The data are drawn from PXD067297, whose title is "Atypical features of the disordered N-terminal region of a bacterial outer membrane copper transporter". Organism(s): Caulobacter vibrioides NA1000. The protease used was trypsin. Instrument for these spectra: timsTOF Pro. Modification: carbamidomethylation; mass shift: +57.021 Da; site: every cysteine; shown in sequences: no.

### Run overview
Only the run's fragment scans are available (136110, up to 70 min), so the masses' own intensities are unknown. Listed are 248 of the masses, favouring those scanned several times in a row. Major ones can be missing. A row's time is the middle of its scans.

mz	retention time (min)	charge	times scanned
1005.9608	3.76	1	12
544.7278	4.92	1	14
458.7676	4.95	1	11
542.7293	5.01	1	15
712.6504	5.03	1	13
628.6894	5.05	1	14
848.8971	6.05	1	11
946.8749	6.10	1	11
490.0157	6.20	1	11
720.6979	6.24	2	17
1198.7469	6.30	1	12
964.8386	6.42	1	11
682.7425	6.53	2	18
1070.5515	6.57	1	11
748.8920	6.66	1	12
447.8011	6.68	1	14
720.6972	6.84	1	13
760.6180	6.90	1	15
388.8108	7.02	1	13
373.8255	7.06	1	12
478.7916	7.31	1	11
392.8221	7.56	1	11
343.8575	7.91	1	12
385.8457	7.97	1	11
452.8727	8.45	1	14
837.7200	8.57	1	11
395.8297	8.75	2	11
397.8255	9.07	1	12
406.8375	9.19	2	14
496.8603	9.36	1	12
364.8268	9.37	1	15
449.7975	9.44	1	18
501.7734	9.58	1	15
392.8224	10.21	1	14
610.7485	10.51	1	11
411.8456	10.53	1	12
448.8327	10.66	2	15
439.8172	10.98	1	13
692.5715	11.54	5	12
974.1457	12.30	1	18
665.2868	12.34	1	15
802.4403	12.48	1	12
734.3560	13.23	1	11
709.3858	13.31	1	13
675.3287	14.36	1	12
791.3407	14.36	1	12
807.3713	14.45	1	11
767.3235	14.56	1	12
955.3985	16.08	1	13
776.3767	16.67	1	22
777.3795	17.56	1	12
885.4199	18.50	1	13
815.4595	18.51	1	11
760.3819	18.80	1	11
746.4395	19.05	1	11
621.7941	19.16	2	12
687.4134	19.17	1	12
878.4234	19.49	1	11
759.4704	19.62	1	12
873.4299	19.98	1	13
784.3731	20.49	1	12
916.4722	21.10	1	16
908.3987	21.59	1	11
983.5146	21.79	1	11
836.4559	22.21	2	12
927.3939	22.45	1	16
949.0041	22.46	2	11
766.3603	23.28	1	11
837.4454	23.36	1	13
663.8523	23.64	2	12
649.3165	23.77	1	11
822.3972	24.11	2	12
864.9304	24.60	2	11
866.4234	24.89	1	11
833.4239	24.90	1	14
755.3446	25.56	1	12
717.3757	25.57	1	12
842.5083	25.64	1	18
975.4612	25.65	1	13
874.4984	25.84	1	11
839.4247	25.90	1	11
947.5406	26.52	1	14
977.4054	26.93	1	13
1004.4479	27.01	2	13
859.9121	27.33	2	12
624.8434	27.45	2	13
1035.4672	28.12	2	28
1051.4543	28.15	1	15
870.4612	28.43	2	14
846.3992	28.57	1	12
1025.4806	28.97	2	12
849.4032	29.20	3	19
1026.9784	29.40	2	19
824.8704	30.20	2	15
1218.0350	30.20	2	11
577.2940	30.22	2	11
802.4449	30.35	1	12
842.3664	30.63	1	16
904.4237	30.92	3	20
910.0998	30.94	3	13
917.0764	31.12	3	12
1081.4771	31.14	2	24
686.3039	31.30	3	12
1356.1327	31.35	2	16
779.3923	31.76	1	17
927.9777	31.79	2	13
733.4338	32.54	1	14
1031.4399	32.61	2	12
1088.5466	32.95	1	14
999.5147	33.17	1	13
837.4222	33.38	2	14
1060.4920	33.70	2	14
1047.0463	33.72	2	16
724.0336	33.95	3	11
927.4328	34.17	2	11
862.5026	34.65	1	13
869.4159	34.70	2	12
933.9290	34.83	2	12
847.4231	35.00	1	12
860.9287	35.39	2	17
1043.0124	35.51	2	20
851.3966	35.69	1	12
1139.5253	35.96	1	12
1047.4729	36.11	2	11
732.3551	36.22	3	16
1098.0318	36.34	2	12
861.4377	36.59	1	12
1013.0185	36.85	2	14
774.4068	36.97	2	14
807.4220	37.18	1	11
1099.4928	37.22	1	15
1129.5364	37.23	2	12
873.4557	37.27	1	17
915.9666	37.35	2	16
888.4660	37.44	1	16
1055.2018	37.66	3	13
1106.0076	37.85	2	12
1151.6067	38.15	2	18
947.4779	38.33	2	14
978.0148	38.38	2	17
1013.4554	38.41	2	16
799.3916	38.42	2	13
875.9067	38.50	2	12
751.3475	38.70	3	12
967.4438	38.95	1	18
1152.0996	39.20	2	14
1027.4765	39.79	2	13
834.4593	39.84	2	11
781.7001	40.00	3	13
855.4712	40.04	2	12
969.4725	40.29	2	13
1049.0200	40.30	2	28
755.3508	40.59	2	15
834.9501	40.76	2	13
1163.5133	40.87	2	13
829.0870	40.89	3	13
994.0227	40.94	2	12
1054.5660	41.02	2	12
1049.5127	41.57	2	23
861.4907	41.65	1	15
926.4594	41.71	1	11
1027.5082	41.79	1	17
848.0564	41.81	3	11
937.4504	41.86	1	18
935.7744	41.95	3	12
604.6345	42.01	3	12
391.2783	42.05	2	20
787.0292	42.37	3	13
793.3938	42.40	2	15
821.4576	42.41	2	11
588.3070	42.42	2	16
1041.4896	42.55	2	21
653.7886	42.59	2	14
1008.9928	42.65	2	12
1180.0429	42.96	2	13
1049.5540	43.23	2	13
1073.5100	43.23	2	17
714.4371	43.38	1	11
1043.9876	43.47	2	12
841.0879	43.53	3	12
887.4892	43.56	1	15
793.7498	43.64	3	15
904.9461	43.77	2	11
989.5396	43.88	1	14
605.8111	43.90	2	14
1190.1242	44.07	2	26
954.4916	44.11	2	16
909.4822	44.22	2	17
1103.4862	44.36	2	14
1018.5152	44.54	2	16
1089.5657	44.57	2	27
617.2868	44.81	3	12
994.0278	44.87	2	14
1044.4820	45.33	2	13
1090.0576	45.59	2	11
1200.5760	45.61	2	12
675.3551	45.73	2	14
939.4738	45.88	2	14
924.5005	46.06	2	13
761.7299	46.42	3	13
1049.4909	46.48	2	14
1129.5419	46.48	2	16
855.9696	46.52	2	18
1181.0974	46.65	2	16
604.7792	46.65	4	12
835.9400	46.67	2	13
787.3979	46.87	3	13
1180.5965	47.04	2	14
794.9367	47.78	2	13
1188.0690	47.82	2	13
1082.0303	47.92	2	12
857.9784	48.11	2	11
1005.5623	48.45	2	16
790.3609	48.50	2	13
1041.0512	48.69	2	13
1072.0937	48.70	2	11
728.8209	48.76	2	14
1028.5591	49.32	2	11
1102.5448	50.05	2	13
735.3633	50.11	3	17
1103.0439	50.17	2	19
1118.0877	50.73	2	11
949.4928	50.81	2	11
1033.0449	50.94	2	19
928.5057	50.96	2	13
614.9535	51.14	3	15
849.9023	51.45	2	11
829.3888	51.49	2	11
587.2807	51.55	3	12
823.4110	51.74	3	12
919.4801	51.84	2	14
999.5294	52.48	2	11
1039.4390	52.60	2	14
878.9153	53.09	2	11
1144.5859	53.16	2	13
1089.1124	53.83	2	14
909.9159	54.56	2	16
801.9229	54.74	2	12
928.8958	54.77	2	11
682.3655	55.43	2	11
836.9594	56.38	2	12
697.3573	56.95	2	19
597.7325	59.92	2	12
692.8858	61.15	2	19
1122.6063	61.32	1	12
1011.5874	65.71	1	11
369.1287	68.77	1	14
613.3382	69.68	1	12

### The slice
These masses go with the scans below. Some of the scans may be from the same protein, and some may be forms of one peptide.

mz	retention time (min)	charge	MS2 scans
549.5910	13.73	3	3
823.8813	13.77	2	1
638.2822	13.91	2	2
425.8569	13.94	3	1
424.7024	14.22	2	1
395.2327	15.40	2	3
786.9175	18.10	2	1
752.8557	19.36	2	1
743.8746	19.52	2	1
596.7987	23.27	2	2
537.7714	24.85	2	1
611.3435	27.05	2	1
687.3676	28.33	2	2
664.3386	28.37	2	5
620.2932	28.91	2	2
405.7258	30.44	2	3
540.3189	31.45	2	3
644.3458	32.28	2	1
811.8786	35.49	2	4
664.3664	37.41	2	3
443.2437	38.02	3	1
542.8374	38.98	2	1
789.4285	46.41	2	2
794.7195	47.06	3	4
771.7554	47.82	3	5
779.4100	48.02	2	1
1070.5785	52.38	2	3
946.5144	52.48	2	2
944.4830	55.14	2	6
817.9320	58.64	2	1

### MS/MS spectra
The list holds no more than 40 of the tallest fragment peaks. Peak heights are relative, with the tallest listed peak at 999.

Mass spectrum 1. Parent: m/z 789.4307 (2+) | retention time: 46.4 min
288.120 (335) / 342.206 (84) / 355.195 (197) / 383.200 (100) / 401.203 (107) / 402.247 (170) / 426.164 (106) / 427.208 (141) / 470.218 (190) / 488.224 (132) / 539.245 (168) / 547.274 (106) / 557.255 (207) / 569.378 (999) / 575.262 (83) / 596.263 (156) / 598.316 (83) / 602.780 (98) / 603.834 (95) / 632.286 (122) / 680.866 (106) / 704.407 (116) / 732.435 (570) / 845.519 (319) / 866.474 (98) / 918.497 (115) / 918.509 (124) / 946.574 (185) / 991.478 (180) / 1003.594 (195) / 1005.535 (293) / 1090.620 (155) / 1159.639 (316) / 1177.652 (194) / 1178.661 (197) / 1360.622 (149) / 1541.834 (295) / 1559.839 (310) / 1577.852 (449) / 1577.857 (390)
Interpreted peaks:
569.38 → y(5)
732.44 → y(6) +Y
845.52 → y(7) +L
946.57 → y(8) +T
1003.59 → y(9) +G
1090.62 → y(10) +S
1177.65 → y(11) +S
288.12 → b(3) +ETG
401.20 → b(4) +L
575.26 → b(6) +SS
632.29 → b(7) +G
1159.64 → y(11)-H2O
470.22 → b(5)-H2O
557.26 → b(6)-H2O
991.48 → b(10)-H2O
547.27 → a(6)
1577.85 → prec
1178.66 → y(11) isotope
Putative peptide: ETGLSSGTLYPLLAR
Posterior probability: 0.99
From: PadR-family transcriptional regulator (CCNA_03287, A0A0H3CCX3)

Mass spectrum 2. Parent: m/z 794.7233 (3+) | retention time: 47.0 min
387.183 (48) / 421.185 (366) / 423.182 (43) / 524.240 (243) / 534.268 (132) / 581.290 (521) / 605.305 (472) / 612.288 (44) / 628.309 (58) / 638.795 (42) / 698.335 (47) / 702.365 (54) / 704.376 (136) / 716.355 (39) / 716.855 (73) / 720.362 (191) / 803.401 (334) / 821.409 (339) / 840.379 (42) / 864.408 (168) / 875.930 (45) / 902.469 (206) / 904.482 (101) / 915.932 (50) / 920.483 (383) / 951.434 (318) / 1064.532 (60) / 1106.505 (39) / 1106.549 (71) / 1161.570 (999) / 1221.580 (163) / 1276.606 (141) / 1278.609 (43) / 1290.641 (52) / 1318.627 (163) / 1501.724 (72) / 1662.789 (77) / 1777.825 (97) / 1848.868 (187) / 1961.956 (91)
Interpreted peaks:
421.19 → y(4)
534.27 → y(5) +L
605.31 → y(6) +A
704.38 → y(7) +V
864.41 → y(8) +C
951.43 → y(9) +S
1064.53 → y(10) +L
1161.57 → y(11) +P
581.29 → y(11)^2
1276.61 → y(12) +D
638.80 → y(12)^2
1662.79 → y(16)
524.24 → b(5)
720.36 → b(7) +PV
821.41 → b(8) +T
920.48 → b(9) +V
1106.55 → b(11) +AD
1221.58 → b(12) +D
1318.63 → b(13) +P
716.36 → b(14)^2 +L
1777.83 → b(17) +SCV
1848.87 → b(18) +A
1961.96 → b(19) +L
702.37 → b(7)-H2O
803.40 → b(8)-H2O
902.47 → b(9)-H2O
915.93 → b(18)-H2O^2
387.18 → int TVAD
628.31 → int PLSCVA
Putative peptide: DHTGLPVTVADDPLSCVALGCGK
Posterior probability: 0.99
From: Cell shape-determining protein MreB (mreB, A0A0H3C7V4)

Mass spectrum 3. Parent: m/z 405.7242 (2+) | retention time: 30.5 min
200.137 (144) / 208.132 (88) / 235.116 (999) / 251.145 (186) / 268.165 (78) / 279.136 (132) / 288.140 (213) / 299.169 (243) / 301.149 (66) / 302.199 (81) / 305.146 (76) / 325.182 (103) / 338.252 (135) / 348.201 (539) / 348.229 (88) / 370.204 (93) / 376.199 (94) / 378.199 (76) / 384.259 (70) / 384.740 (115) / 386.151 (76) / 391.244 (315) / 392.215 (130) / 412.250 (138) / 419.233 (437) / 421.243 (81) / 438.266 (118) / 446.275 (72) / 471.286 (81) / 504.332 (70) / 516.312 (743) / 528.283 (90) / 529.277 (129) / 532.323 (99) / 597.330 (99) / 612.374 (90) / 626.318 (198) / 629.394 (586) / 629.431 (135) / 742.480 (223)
Interpreted peaks:
279.14 → y(2) +PY
392.22 → y(3) +L
529.28 → y(4) +H
626.32 → y(5) +P
419.23 → b(4)
532.32 → b(5) +L
391.24 → a(4)
Putative peptide: LAPHLPY
Posterior probability: 0.60
From: Anti-anti sigma factor/receiver protein PhyR (phyR, A0A0H3CBZ6), if the peptide is right

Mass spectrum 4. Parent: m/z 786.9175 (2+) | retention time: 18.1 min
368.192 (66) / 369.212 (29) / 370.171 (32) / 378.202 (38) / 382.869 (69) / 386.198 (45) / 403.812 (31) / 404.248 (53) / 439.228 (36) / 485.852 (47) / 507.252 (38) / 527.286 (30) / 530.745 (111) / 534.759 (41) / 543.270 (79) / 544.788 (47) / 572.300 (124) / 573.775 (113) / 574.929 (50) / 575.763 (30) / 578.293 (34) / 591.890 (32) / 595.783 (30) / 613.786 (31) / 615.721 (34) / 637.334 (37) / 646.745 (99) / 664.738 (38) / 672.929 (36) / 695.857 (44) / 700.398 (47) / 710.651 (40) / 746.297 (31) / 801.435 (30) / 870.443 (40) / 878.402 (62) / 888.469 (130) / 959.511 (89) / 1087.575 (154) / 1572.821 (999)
Interpreted peaks:
378.20 → y(4)
572.30 → y(6) +PP
700.40 → y(7) +K
801.44 → y(8) +T
888.47 → y(9) +S
959.51 → y(10) +A
1087.58 → y(12) +GA
637.33 → y(14)^2 +SV
543.27 → b(6)
1572.82 → prec
Putative peptide: AIDSVGAASTKPPSGSK
Posterior probability: 0.99
From: Type I secretion outer membrane protein rsaFb (rsaFb, A0A0H3C7S5)

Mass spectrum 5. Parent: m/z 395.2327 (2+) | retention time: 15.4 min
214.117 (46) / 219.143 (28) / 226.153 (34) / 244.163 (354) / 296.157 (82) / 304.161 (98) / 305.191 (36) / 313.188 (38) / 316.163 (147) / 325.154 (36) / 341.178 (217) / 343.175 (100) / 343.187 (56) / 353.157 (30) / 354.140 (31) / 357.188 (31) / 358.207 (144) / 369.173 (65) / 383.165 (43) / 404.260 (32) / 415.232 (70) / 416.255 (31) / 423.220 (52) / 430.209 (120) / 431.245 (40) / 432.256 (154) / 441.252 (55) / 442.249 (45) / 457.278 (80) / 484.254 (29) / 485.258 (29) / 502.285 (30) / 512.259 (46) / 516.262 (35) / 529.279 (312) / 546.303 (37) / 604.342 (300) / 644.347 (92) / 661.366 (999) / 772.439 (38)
Interpreted peaks:
244.16 → y(2) +PK
358.21 → y(3) +N
457.28 → y(4) +V
604.34 → y(5) +F
661.37 → y(6) +G
432.26 → b(4)
546.30 → b(5) +N
226.15 → y(2)-H2O
341.18 → y(3)-NH3
644.35 → y(6)-NH3
316.16 → b(3)-NH3
415.23 → b(4)-NH3
529.28 → b(5)-NH3
305.19 → a(3)
214.12 → int VN
Putative peptide: KGFVNPK
Posterior probability: 0.99
From: Cell shape-determining protein MreB (mreB, A0A0H3C7V4)

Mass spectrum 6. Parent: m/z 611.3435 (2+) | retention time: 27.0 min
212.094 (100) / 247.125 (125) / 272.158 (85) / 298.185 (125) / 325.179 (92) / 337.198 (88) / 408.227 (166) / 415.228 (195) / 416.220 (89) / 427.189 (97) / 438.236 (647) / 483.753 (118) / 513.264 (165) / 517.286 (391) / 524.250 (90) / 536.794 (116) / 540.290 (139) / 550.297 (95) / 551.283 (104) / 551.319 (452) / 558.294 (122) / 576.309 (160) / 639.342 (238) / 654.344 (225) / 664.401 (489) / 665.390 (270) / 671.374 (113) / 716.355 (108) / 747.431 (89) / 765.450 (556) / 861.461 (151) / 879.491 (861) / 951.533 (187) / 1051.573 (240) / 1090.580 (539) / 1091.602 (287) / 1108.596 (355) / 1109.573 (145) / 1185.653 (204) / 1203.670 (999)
Interpreted peaks:
438.24 → y(3) +YQK
551.32 → y(4) +I
664.40 → y(5) +L
765.45 → y(6) +T
879.49 → y(7) +N
1051.57 → y(9) +TA
1108.60 → y(10) +G
272.16 → b(3) +LGT
558.29 → b(6) +ANT
671.37 → b(7) +L
747.43 → y(6)-H2O
517.29 → y(9)-H2O^2
1090.58 → y(10)-H2O
654.34 → b(7)-NH3
Putative peptide: LGTANTLIYQK
Posterior probability: 0.99
From: Cell shape-determining protein MreB (mreB, A0A0H3C7V4)

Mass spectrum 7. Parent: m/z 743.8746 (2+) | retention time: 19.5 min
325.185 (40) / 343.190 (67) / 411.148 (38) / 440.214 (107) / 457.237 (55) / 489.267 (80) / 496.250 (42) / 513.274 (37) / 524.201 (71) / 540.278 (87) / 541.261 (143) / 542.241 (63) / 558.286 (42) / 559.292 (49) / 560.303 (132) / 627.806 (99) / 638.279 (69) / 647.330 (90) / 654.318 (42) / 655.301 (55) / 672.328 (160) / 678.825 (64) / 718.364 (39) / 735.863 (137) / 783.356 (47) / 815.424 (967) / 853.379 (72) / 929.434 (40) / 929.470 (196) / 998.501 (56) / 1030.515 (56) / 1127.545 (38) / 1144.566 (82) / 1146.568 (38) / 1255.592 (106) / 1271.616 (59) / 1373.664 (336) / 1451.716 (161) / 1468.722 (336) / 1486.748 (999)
Interpreted peaks:
489.27 → y(5)
560.30 → y(6) +A
647.33 → y(7) +S
718.36 → y(8) +A
815.42 → y(9) +P
929.47 → y(10) +N
1030.52 → y(11) +T
1144.57 → y(12) +N
1373.66 → y(15) +TGA
457.24 → b(5)
558.29 → b(6) +T
672.33 → b(7) +N
998.50 → b(11)
1127.55 → y(12)-NH3
1255.59 → y(14)-NH3
627.81 → y(14)-H2O^2
678.83 → y(15)-NH3^2
325.19 → b(4)-H2O
440.21 → b(5)-NH3
540.28 → b(6)-H2O
541.26 → b(6)-NH3
654.32 → b(7)-H2O
655.30 → b(7)-NH3
1486.75 → prec
Putative peptide: ITGANTNPASAGADVK
Posterior probability: 0.99
From: Type I secretion outer membrane protein rsaFb (rsaFb, A0A0H3C7S5)

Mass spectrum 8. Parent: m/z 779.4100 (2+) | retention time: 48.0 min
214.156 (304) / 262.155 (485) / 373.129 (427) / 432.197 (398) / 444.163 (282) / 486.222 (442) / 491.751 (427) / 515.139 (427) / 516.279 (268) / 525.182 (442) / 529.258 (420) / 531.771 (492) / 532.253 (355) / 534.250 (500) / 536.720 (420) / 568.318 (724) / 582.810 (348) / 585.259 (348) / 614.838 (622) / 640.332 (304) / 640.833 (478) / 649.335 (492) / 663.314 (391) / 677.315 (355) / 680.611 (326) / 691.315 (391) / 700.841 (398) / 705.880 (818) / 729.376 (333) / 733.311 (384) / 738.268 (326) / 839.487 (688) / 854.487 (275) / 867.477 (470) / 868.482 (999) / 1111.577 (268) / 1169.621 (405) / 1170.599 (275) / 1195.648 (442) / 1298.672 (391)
Interpreted peaks:
691.32 → y(7)
568.32 → b(5)
867.48 → b(7) +WL
1169.62 → b(11)
649.34 → b(12)^2 +Q
705.88 → b(13)^2 +L
640.33 → b(12)-H2O^2
640.83 → b(12)-NH3^2
839.49 → a(7)
Putative peptide: VFHAIWLSSGAQLE
Posterior probability: 0.65
From: Anti-anti sigma factor/receiver protein PhyR (phyR, A0A0H3CBZ6), if the peptide is right

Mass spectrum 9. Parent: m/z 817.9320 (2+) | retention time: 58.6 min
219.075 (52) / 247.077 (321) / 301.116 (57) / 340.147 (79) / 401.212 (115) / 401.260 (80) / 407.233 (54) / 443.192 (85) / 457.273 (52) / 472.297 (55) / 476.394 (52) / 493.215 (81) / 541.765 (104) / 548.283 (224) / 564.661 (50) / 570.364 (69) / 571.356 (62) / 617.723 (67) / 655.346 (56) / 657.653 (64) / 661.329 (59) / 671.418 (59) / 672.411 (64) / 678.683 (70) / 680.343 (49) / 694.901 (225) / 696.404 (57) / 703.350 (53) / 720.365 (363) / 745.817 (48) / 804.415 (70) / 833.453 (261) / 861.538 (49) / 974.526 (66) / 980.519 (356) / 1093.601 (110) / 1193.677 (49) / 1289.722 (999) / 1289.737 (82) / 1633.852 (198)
Interpreted peaks:
401.21 → y(3) +PER
548.28 → y(4) +F
720.37 → y(6) +TA
833.45 → y(7) +I
980.52 → y(8) +F
1093.60 → y(9) +I
1289.72 → y(11) +PV
694.90 → y(12)^2 +V
247.08 → b(2) +MD
443.19 → b(4) +VP
655.35 → b(6) +VI
703.35 → y(6)-NH3
570.36 → int PVIFI
Putative peptide: MDVPVIFITAFPER
Posterior probability: 0.99
From: Anti-anti sigma factor/receiver protein PhyR (phyR, A0A0H3CBZ6)

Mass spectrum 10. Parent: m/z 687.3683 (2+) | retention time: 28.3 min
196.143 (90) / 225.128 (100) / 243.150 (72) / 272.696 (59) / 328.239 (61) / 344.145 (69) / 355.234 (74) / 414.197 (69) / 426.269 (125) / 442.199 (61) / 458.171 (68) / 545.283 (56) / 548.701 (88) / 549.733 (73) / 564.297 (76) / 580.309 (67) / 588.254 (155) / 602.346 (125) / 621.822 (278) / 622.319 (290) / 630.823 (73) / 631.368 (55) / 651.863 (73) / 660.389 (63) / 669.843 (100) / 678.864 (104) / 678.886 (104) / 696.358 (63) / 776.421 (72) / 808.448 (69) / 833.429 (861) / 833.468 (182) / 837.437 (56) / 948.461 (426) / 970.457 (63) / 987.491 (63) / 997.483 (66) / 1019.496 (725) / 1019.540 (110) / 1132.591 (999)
Interpreted peaks:
602.35 → y(6)
776.42 → y(8) +SS
833.43 → y(9) +G
948.46 → y(10) +D
1019.50 → y(11) +A
1132.59 → y(12) +L
630.82 → y(13)^2 +Q
355.23 → b(3) +IQL
426.27 → b(4) +A
621.82 → y(13)-H2O^2
622.32 → y(13)-NH3^2
580.31 → b(6)-H2O
678.86 → prec-NH3^2
Putative peptide: IQLADGSSGIDAVK
Posterior probability: 0.99
From: Anti-anti sigma factor/receiver protein PhyR (phyR, A0A0H3CBZ6)

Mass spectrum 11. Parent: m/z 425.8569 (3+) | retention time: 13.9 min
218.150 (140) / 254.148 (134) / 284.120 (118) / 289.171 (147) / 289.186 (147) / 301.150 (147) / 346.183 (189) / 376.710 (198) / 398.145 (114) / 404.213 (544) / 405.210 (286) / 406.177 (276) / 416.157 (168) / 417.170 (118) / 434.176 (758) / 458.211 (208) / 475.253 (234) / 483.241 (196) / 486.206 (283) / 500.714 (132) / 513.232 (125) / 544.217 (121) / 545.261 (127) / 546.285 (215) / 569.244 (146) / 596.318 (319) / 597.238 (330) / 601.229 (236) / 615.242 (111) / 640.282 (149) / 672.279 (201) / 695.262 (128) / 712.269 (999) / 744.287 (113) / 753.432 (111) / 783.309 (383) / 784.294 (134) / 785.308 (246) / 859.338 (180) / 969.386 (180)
Interpreted peaks:
218.15 → y(2) +AK
289.19 → y(3) +A
404.21 → y(4) +D
475.25 → y(5) +A
546.29 → y(6) +A
545.26 → y(11)^2
615.24 → b(6)
434.18 → b(5)-H2O
597.24 → b(6)-H2O
712.27 → b(7)-H2O
783.31 → b(8)-H2O
969.39 → b(10)-H2O
416.16 → int HYD
Putative peptide: EGGAHYDAADAAK
Posterior probability: 0.99
From: Carboxymethylenebutenolidase (CCNA_03874, A0A0H3CEA0)

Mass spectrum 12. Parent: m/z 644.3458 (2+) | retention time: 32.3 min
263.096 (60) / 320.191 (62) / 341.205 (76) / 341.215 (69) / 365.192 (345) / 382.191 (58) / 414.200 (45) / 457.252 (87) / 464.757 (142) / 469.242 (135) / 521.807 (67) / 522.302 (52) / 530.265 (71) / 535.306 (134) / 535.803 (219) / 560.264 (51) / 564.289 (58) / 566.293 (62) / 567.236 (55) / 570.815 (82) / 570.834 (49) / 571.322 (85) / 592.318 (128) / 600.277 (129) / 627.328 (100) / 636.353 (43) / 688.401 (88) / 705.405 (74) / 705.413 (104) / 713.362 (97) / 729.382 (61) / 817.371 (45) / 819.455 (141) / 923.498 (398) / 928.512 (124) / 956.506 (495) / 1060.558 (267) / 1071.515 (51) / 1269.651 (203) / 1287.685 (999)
Interpreted peaks:
469.24 → y(4)
600.28 → y(5) +M
713.36 → y(6) +L
923.50 → y(8) +PL
1060.56 → y(9) +H
365.19 → b(3) +LNH
688.40 → b(6) +PLL
819.46 → b(7) +M
956.51 → b(8) +H
535.31 → b(9)^2 +I
570.82 → b(10)^2 +A
928.51 → a(8)
1287.69 → prec
382.19 → int LMH
705.41 → int PLLMHI
571.32 → b(10)^2 isotope
Putative peptide: LNHPLLMHIAE
Posterior probability: 0.99
From: Carboxymethylenebutenolidase (CCNA_03874, A0A0H3CEA0)

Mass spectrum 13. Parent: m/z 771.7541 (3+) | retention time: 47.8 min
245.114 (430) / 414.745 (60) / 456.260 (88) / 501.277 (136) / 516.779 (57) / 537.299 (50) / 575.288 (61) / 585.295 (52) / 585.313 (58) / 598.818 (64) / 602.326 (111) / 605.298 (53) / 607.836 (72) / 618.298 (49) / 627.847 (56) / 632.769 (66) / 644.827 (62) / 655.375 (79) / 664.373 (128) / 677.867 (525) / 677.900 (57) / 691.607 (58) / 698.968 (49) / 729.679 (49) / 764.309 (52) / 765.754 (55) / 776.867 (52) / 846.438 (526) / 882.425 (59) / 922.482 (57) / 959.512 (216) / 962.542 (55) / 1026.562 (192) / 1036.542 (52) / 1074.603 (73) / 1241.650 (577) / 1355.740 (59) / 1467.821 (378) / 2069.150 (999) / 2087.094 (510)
Interpreted peaks:
245.11 → y(2) +PE
846.44 → y(7)
959.51 → y(8) +I
2087.09 → y(18)
1241.65 → b(11)
677.87 → b(12)^2 +L
1467.82 → b(13) +I
2069.15 → b(18)
962.54 → b(17)-NH3^2
1026.56 → b(18)-NH3^2
1074.60 → b(19)-H2O^2
765.75 → prec-H2O^3
Putative peptide: LLTGERPEPTFLITKPFQPE
Posterior probability: 0.90
From: Anti-anti sigma factor/receiver protein PhyR (phyR, A0A0H3CBZ6)

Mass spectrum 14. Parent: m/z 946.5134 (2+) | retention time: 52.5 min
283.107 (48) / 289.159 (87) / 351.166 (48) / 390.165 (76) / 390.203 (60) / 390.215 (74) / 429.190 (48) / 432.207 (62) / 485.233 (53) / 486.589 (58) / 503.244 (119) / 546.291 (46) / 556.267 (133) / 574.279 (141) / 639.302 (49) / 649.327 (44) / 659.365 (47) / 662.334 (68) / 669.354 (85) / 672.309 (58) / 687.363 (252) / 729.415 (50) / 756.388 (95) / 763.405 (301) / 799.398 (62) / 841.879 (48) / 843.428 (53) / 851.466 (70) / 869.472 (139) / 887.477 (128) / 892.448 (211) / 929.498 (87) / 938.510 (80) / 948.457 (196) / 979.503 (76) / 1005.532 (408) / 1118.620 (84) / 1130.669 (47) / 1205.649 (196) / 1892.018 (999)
Interpreted peaks:
289.16 → y(3) +GGR
763.41 → y(7)
892.45 → y(8) +Q(deam)
1005.53 → y(9) +I
1118.62 → y(10) +I
1205.65 → y(11) +S
432.21 → b(5)
503.24 → b(6) +A
574.28 → b(7) +A
687.36 → b(8) +L
887.48 → b(10) +SI
649.33 → y(6)-NH3
485.23 → b(6)-H2O
556.27 → b(7)-H2O
669.35 → b(8)-H2O
756.39 → b(9)-H2O
869.47 → b(10)-H2O
659.37 → a(8)
Putative peptide: LSGSSAALSIIQ(deam)PLYTGGR
Posterior probability: 0.99
From: Type I secretion outer membrane protein rsaFb (rsaFb, A0A0H3C7S5)

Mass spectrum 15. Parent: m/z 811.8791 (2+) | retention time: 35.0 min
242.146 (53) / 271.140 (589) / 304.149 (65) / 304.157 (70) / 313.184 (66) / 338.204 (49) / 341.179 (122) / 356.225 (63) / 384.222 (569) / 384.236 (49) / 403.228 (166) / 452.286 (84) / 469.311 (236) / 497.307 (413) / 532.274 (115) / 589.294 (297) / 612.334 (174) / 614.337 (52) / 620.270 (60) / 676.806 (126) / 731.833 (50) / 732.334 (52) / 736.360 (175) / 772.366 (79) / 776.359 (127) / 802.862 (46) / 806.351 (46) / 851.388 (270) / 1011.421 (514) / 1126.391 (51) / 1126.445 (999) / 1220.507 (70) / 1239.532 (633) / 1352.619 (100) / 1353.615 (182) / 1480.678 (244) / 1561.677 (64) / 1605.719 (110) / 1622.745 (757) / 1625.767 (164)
Interpreted peaks:
304.16 → y(2) +ER
403.23 → y(3) +V
532.27 → y(4) +E
589.29 → y(5) +G
736.36 → y(6) +F
851.39 → y(7) +D
1011.42 → y(8) +C
1126.45 → y(9) +D
1239.53 → y(10) +L
620.27 → y(10)^2
1352.62 → y(11) +I
676.81 → y(11)^2
1480.68 → y(12) +Q
776.36 → y(13)^2 +A
271.14 → b(3) +AAQ
384.22 → b(4) +I
497.31 → b(5) +L
612.33 → b(6) +D
772.37 → b(7) +C
1220.51 → b(11)
731.83 → y(12)-H2O^2
732.33 → y(12)-NH3^2
469.31 → a(5)
802.86 → prec-H2O^2
1622.75 → prec
Putative peptide: AAQILDCDFGEVER
Posterior probability: 0.99
From: Anti-anti sigma factor/receiver protein PhyR (phyR, A0A0H3CBZ6)

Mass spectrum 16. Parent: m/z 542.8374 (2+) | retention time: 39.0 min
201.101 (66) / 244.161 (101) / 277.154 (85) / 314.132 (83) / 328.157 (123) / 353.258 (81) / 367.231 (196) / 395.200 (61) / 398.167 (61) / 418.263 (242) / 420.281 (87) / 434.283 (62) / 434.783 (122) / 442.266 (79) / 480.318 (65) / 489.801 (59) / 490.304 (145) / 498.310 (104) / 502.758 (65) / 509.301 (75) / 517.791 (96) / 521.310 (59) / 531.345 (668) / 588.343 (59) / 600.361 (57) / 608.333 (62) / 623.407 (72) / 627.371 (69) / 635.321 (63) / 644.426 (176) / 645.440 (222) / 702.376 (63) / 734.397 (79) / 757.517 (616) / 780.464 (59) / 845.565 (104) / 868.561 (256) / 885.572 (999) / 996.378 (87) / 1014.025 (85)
Interpreted peaks:
418.26 → y(4)
531.35 → y(5) +L
644.43 → y(6) +I
757.52 → y(7) +L
885.57 → y(8) +Q
328.16 → b(3) +AQQ
868.56 → y(8)-NH3
434.28 → y(8)-H2O^2
434.78 → y(8)-NH3^2
498.31 → y(9)-H2O^2
Putative peptide: AQQLILSALK
Posterior probability: 0.99
From: Carboxymethylenebutenolidase (CCNA_03874, A0A0H3CEA0)

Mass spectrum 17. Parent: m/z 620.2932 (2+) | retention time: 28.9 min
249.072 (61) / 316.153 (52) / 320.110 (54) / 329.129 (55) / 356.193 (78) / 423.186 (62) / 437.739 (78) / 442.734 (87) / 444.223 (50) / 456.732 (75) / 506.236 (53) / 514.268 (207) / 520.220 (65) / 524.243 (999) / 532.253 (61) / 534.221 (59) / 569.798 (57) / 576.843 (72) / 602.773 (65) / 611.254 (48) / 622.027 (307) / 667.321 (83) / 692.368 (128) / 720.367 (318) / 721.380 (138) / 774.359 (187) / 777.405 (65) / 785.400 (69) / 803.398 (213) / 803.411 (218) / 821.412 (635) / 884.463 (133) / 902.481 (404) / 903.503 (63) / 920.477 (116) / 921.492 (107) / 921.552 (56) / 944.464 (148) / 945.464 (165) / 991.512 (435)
Compared with scan 2, the neutral mass is about 1142.58 Da lighter. Recurring here: scan 2's b(5), b(7), b(8) and b(9). Shifted by that mass: that scan's y(16) to 520.22 (y(5) here).
Interpreted peaks:
249.07 → y(2) +DD
320.11 → y(3) +A
520.22 → y(5) +TV
524.24 → b(5)
720.37 → b(7) +PV
821.41 → b(8) +T
920.48 → b(9) +V
991.51 → b(10) +A
506.24 → b(5)-H2O
803.40 → b(8)-H2O
902.48 → b(9)-H2O
692.37 → a(7)
Putative peptide: DHTGLPVTVADD
Posterior probability: 0.85
From: Cell shape-determining protein MreB (mreB, A0A0H3C7V4)

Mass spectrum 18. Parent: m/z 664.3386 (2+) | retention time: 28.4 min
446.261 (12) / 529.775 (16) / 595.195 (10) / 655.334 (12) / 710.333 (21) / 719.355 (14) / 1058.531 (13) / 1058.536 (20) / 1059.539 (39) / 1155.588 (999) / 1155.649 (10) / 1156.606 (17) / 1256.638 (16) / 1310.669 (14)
Interpreted peaks:
446.26 → y(4)
719.36 → y(7) +ASD
1058.54 → y(10) +PEL
529.78 → y(10)^2
1155.59 → y(11) +P
1256.64 → y(12) +T
655.33 → prec-H2O^2
Putative peptide: ATPPELASDIADK
Posterior probability: 0.90
From: Cell shape-determining protein MreB (mreB, A0A0H3C7V4)

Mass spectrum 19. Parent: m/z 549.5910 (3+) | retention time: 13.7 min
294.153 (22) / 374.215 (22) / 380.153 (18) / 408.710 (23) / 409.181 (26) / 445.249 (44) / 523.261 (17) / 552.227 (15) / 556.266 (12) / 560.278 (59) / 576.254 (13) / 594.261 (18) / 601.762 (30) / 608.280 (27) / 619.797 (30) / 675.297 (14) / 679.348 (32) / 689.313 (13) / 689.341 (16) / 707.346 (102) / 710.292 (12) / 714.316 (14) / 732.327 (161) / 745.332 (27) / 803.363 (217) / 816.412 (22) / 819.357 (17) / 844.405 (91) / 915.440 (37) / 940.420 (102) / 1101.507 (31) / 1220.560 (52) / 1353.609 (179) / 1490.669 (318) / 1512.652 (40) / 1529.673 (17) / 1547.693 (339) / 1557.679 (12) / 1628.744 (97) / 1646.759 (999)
Interpreted peaks:
374.22 → y(3) +AQR
445.25 → y(4) +A
560.28 → y(5) +D
675.30 → y(6) +D
732.33 → y(7) +G
803.36 → y(8) +A
940.42 → y(9) +H
619.80 → y(12)^2 +QGL
1353.61 → y(13) +D
1490.67 → y(14) +H
1547.69 → y(15) +G
294.15 → b(3) +VGH
409.18 → b(4) +D
594.26 → b(6) +QG
707.35 → b(7) +L
844.41 → b(8) +H
915.44 → b(9) +A
601.76 → b(12)^2 +GDD
714.32 → y(7)-H2O
1529.67 → y(15)-H2O
576.25 → b(6)-H2O
689.34 → b(7)-H2O
679.35 → a(7)
816.41 → a(8)
1646.76 → prec
Putative peptide: VGHDQGLHAGDDAAQR
Posterior probability: 0.99
From: Anti-anti sigma factor/receiver protein PhyR (phyR, A0A0H3CBZ6)

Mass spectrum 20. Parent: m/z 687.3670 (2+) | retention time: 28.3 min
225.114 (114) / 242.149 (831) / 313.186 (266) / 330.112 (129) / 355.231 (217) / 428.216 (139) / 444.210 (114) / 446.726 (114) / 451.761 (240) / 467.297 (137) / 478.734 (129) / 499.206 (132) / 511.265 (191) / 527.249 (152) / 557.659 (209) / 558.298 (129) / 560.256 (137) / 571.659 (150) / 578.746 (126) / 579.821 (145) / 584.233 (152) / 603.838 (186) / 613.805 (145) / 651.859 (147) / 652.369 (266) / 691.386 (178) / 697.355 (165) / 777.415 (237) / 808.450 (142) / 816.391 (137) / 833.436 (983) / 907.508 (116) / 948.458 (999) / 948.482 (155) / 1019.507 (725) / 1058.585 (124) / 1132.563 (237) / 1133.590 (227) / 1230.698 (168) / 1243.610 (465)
Same precursor as scan 10 and at about the same time. Shared peaks include scan 10's b(3), y(9), y(10) and y(11).
Interpreted peaks:
833.44 → y(9)
948.46 → y(10) +D
1019.51 → y(11) +A
1132.56 → y(12) +L
242.15 → b(2) +IQ
355.23 → b(3) +L
1243.61 → y(13)-NH3
313.19 → int QLA
Putative peptide: IQLADGSSGIDAVK
Posterior probability: 0.85
From: Anti-anti sigma factor/receiver protein PhyR (phyR, A0A0H3CBZ6)

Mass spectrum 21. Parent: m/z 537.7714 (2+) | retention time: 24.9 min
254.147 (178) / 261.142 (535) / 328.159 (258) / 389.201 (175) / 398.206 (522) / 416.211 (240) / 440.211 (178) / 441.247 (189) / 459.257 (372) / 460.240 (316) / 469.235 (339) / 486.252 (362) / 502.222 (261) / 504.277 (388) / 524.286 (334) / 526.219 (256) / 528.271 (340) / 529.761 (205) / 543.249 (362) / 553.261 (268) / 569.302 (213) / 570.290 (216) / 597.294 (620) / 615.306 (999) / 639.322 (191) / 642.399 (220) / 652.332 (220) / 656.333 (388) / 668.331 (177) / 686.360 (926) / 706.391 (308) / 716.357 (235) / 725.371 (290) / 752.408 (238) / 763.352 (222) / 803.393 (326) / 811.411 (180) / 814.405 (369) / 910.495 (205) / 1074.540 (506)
Interpreted peaks:
261.14 → y(2) +LE
389.20 → y(3) +Q
460.24 → y(4) +A
716.36 → y(7) +GAQ
803.39 → y(8) +S
416.21 → b(5)
615.31 → b(7) +AQ
686.36 → b(8) +A
814.41 → b(9) +Q
570.29 → y(5)-H2O
254.15 → b(3)-H2O
398.21 → b(5)-H2O
469.24 → b(6)-H2O
597.29 → b(7)-H2O
668.33 → b(8)-H2O
1074.54 → prec
328.16 → int QAQ
441.25 → int QAQL
Putative peptide: ASLSGAQAQLE
Posterior probability: 0.99
From: Type I secretion outer membrane protein rsaFb (rsaFb, A0A0H3C7S5)

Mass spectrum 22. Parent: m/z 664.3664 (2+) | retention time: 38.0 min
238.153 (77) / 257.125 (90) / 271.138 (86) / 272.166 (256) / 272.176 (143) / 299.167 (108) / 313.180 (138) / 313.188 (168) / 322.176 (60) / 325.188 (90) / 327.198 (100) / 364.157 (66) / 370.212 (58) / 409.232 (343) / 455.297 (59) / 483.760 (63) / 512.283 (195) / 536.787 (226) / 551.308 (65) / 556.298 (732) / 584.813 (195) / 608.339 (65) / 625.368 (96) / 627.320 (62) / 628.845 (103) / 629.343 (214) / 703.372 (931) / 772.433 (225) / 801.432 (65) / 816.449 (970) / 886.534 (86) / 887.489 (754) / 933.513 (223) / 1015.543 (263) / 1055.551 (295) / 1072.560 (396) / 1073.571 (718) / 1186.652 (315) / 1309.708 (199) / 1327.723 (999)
Interpreted peaks:
272.18 → y(2) +PR
409.23 → y(3) +H
556.30 → y(4) +F
703.37 → y(5) +F
816.45 → y(6) +L
887.49 → y(7) +A
1015.54 → y(8) +Q
1072.56 → y(9) +G
536.79 → y(9)^2
628.85 → y(11)^2 +AI
313.19 → b(4)
512.28 → b(6) +QA
625.37 → b(7) +L
772.43 → b(8) +F
1055.55 → y(9)-NH3
584.81 → y(10)-NH3^2
238.15 → b(3)-H2O
608.34 → b(7)-NH3
1327.72 → prec
257.13 → int GQA
Putative peptide: AAIGQALFFHPR
Posterior probability: 0.99
From: Anti-anti sigma factor/receiver protein PhyR (phyR, A0A0H3CBZ6)

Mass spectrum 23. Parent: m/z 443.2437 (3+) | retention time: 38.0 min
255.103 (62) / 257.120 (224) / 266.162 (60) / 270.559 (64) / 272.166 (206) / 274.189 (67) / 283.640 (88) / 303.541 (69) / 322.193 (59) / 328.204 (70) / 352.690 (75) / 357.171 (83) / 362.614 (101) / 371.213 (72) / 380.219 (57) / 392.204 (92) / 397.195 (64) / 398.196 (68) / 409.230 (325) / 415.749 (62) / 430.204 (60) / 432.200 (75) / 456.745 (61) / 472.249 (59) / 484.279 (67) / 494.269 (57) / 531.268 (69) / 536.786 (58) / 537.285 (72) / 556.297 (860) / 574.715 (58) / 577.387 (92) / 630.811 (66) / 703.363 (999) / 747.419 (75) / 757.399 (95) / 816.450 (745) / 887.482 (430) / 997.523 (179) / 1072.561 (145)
The same neutral mass as scan 22, at another charge and at about the same time. The peaks in common include scan 22's y(3), y(4), y(5), y(6), y(7), y(9) and y(9)^2.
Interpreted peaks:
409.23 → y(3) +HPR
556.30 → y(4) +F
703.36 → y(5) +F
816.45 → y(6) +L
887.48 → y(7) +A
1072.56 → y(9) +GQ
536.79 → y(9)^2
392.20 → y(3)-NH3
494.27 → b(6)-H2O
432.20 → int FFH
537.29 → y(9)^2 isotope
Putative peptide: AAIGQALFFHPR
Posterior probability: 0.99
From: Anti-anti sigma factor/receiver protein PhyR (phyR, A0A0H3CBZ6)

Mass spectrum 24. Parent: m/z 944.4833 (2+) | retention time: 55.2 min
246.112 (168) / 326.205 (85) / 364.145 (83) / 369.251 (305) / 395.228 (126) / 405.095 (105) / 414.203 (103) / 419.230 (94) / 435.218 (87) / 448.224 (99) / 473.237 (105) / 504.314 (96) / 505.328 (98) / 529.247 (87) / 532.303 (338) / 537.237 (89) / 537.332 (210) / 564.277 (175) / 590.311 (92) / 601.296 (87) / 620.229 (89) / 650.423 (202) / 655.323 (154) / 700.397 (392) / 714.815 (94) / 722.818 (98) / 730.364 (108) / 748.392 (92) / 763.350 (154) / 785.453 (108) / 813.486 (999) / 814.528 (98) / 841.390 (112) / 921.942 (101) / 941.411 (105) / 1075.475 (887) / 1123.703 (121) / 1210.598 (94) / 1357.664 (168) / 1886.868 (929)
Interpreted peaks:
1075.48 → y(10)
369.25 → b(4)
532.30 → b(5) +Y
700.40 → b(7) +PA
813.49 → b(8) +I
504.31 → a(5)
419.23 → int AALY
655.32 → int PVISEE
Putative peptide: LAALYPAIPVISEEDASE
Posterior probability: 0.60
From: 3'(2'),5'-bisphosphate nucleotidase CysQ (cysQ, A0A0H3CCK9), if the peptide is right

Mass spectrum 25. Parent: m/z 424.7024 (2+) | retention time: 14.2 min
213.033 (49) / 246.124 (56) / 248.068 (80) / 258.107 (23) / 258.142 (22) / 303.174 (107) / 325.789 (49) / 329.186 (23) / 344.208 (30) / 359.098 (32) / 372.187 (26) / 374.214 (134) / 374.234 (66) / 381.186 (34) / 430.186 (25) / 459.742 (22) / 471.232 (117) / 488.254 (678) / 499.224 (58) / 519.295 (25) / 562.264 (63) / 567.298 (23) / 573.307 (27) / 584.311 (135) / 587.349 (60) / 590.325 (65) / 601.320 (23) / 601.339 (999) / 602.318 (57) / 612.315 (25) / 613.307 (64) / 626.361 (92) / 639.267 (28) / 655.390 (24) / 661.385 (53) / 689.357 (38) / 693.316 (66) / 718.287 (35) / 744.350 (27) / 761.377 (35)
Interpreted peaks:
303.17 → y(3) +GAR
374.21 → y(4) +A
488.25 → y(5) +N
601.34 → y(6) +L
761.38 → y(7) +C
381.19 → y(7)^2
248.07 → b(2) +SC
471.23 → y(5)-NH3
584.31 → y(6)-NH3
744.35 → y(7)-NH3
Putative peptide: SCLNAGAR
Posterior probability: 0.99
From: Cell shape-determining protein MreB (mreB, A0A0H3C7V4)

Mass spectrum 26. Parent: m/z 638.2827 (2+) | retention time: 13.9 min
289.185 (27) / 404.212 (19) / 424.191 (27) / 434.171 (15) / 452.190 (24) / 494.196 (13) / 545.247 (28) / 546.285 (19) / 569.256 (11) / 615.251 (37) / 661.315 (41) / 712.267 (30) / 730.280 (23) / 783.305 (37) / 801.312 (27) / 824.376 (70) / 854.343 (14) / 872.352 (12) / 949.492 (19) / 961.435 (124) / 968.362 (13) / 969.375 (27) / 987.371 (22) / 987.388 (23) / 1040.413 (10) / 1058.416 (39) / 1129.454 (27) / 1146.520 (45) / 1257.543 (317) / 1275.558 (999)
Same neutral mass as scan 11, in a different charge state and at about the same time. Shared peaks include that scan's b(6), y(3), y(4), y(6) and y(11)^2.
Interpreted peaks:
289.19 → y(3) +AAK
404.21 → y(4) +D
546.29 → y(6) +AA
661.32 → y(7) +D
824.38 → y(8) +Y
961.44 → y(9) +H
545.25 → y(11)^2 +GA
1146.52 → y(12) +G
452.19 → b(5)
615.25 → b(6) +Y
730.28 → b(7) +D
801.31 → b(8) +A
872.35 → b(9) +A
987.39 → b(10) +D
494.20 → b(10)^2
1058.42 → b(11) +A
1129.45 → b(12) +A
434.17 → b(5)-H2O
712.27 → b(7)-H2O
783.31 → b(8)-H2O
854.34 → b(9)-H2O
969.38 → b(10)-H2O
1040.41 → b(11)-H2O
424.19 → a(5)
1275.56 → prec
Putative peptide: EGGAHYDAADAAK
Posterior probability: 0.99
From: Carboxymethylenebutenolidase (CCNA_03874, A0A0H3CEA0)

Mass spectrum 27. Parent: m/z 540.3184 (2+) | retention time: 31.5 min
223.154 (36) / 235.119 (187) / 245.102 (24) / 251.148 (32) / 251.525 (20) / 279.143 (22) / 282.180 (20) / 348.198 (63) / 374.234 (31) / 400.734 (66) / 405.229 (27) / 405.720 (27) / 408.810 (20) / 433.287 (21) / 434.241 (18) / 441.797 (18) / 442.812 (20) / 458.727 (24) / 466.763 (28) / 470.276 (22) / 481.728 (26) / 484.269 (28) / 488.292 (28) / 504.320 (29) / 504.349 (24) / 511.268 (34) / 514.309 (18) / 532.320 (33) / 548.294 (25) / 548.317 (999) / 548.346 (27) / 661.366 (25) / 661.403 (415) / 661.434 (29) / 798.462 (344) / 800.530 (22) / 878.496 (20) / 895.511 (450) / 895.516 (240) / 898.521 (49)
Interpreted peaks:
548.32 → y(4)
661.40 → y(5) +L
798.46 → y(6) +H
895.52 → y(7) +P
282.18 → b(3) +LAP
532.32 → b(5) +HL
434.24 → y(3)-NH3
878.50 → y(7)-NH3
514.31 → b(5)-H2O
223.15 → int HL-CO
235.12 → int PH
251.15 → int HL
511.27 → int HLPY
Putative peptide: LAPHLPYIR
Posterior probability: 0.99
From: Anti-anti sigma factor/receiver protein PhyR (phyR, A0A0H3CBZ6)

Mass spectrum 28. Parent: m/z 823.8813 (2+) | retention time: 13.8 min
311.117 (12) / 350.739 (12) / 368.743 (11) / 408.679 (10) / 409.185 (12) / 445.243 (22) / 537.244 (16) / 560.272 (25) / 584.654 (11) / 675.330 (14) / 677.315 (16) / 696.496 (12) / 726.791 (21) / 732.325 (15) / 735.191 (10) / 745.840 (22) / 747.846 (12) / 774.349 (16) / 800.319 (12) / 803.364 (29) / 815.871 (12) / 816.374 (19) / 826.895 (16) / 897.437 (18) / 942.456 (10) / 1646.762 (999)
Same neutral mass as scan 19, at another charge and at about the same time. The peaks in common include scan 19's b(4), y(5), y(7) and y(8).
Interpreted peaks:
560.27 → y(5)
732.33 → y(7) +GD
803.36 → y(8) +A
677.32 → y(13)^2
745.84 → y(14)^2 +H
774.35 → y(15)^2 +G
409.19 → b(4)
537.24 → b(5) +Q
897.44 → b(9)-H2O
1646.76 → prec
Putative peptide: VGHDQGLHAGDDAAQR
Posterior probability: 0.90
From: Anti-anti sigma factor/receiver protein PhyR (phyR, A0A0H3CBZ6)

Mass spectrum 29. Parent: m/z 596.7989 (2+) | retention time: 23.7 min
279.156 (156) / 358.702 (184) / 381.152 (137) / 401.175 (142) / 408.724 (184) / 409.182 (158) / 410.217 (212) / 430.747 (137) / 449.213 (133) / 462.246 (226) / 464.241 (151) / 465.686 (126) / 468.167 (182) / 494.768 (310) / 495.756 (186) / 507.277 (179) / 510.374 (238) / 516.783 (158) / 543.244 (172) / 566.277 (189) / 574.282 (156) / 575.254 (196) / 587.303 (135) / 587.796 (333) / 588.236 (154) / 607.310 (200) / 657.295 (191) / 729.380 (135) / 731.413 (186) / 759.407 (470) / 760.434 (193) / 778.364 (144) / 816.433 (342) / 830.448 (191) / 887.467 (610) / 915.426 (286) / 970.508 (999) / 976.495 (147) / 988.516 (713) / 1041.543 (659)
Interpreted peaks:
462.25 → b(4)
759.41 → b(7) +PTV
816.43 → b(8) +G
408.72 → b(8)^2
887.47 → b(9) +A
988.52 → b(10) +T
494.77 → b(10)^2
970.51 → b(10)-H2O
1041.54 → b(11)-H2O
731.41 → a(7)
587.80 → prec-H2O^2
Putative peptide: TGFRPTVGATAD
Posterior probability: 0.55
From: Type I secretion outer membrane protein rsaFb (rsaFb, A0A0H3C7S5), if the peptide is right

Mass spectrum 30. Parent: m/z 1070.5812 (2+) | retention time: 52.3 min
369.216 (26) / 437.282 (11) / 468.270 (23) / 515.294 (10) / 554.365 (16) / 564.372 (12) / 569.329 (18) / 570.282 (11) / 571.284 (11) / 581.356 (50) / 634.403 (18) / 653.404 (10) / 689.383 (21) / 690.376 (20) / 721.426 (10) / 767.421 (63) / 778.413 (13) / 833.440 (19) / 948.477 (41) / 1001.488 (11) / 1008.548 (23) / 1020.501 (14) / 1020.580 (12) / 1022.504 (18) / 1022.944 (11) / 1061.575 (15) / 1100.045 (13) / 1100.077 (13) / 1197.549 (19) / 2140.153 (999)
Interpreted peaks:
689.38 → y(7)
833.44 → y(9) +GS
948.48 → y(10) +D
369.22 → b(4)
581.36 → b(6) +VL
767.42 → b(8) +AD
1001.49 → y(11)-H2O
634.40 → b(7)-H2O
1061.58 → prec-H2O^2
2140.15 → prec
Putative peptide: TPGLVLADIQLADGSSGIDAVK
Posterior probability: 0.90
From: Anti-anti sigma factor/receiver protein PhyR (phyR, A0A0H3CBZ6)

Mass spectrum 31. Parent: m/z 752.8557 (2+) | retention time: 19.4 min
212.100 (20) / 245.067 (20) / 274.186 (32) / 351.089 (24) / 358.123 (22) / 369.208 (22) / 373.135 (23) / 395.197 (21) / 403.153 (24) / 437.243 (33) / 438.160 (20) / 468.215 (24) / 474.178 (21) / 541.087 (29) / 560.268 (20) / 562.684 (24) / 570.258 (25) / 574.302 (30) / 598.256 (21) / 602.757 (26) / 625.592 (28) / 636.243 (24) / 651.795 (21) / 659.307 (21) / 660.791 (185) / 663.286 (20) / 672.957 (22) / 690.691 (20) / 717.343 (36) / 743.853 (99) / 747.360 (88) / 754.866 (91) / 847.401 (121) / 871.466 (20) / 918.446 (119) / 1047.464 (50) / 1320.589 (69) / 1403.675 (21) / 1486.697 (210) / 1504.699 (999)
Interpreted peaks:
274.19 → y(2) +VR
437.24 → y(3) +Y
574.30 → y(4) +H
847.40 → y(7) +TGD
918.45 → y(8) +A
1047.46 → y(9) +Q(deam)
1320.59 → y(12) +TGD
660.79 → y(12)^2
717.34 → y(13)^2 +L
651.80 → y(12)-H2O^2
743.85 → prec-H2O^2
1504.70 → prec
373.14 → int GDQ(deam)A
Putative peptide: ALTGDQ(deam)ATGDHYVR
Posterior probability: 0.99
From: Anti-anti sigma factor/receiver protein PhyR (phyR, A0A0H3CBZ6)

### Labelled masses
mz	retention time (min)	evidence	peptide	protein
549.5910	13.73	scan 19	VGHDQGLHAGDDAAQR	phyR
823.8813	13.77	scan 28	VGHDQGLHAGDDAAQR	phyR
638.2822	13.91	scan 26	EGGAHYDAADAAK	Carboxymethylenebutenolidase (A0A0H3CEA0)
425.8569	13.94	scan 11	EGGAHYDAADAAK	Carboxymethylenebutenolidase (A0A0H3CEA0)
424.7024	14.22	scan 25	SCLNAGAR	mreB
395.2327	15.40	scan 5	KGFVNPK	mreB
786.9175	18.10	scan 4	AIDSVGAASTKPPSGSK	rsaFb
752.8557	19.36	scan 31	ALTGDQ(deam)ATGDHYVR	phyR
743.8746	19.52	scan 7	ITGANTNPASAGADVK	rsaFb
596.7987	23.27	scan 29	TGFRPTVGATAD (uncertain)	rsaFb, if the peptide is right
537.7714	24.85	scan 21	ASLSGAQAQLE	rsaFb
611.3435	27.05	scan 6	LGTANTLIYQK	mreB
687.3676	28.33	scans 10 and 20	IQLADGSSGIDAVK	phyR
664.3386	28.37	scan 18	ATPPELASDIADK	mreB
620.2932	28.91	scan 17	DHTGLPVTVADD	mreB
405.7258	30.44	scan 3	LAPHLPY (uncertain)	phyR, if the peptide is right
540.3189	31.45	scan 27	LAPHLPYIR	phyR
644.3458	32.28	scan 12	LNHPLLMHIAE	Carboxymethylenebutenolidase (A0A0H3CEA0)
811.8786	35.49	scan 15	AAQILDCDFGEVER	phyR
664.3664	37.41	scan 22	AAIGQALFFHPR	phyR
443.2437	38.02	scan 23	AAIGQALFFHPR	phyR
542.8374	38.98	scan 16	AQQLILSALK	Carboxymethylenebutenolidase (A0A0H3CEA0)
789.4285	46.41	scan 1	ETGLSSGTLYPLLAR	PadR-family transcriptional regulator (A0A0H3CCX3)
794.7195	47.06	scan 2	DHTGLPVTVADDPLSCVALGCGK	mreB
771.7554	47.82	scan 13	LLTGERPEPTFLITKPFQPE	phyR
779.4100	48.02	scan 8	VFHAIWLSSGAQLE (uncertain)	phyR, if the peptide is right
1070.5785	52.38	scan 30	TPGLVLADIQLADGSSGIDAVK	phyR
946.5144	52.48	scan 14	LSGSSAALSIIQ(deam)PLYTGGR	rsaFb
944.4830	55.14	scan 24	LAALYPAIPVISEEDASE (uncertain)	cysQ, if the peptide is right
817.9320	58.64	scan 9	MDVPVIFITAFPER	phyR

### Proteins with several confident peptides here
- Scans 2, 5, 6, 17, 18 and 25: 6 peptides of Cell shape-determining protein MreB (mreB, A0A0H3C7V4). These scans cover residues 17-27, 100-106, 126-133, 276-288 and 308-330 of its 347 residues.
- Scans 4, 7, 14 and 21: 4 peptides of Type I secretion outer membrane protein rsaFb (rsaFb, A0A0H3C7S5). These scans cover residues 78-112, 199-209 and 467-483 of its 483 residues. Scan 29 may belong here too.
- Scans 9, 10, 13, 15, 19, 20, 22, 23, 27, 28, 30 and 31: 9 peptides of Anti-anti sigma factor/receiver protein PhyR (phyR, A0A0H3CBZ6). These scans cover residues 7-15, 20-33, 73-88, 113-126, 185-206, 212-245 and 249-260 of its 266 residues. Scans 3 and 8 may belong here too.
- Scans 11, 12, 16 and 26: 3 peptides of Carboxymethylenebutenolidase (CCNA_03874, A0A0H3CEA0). These scans cover residues 157-167, 176-185 and 205-217 of its 231 residues.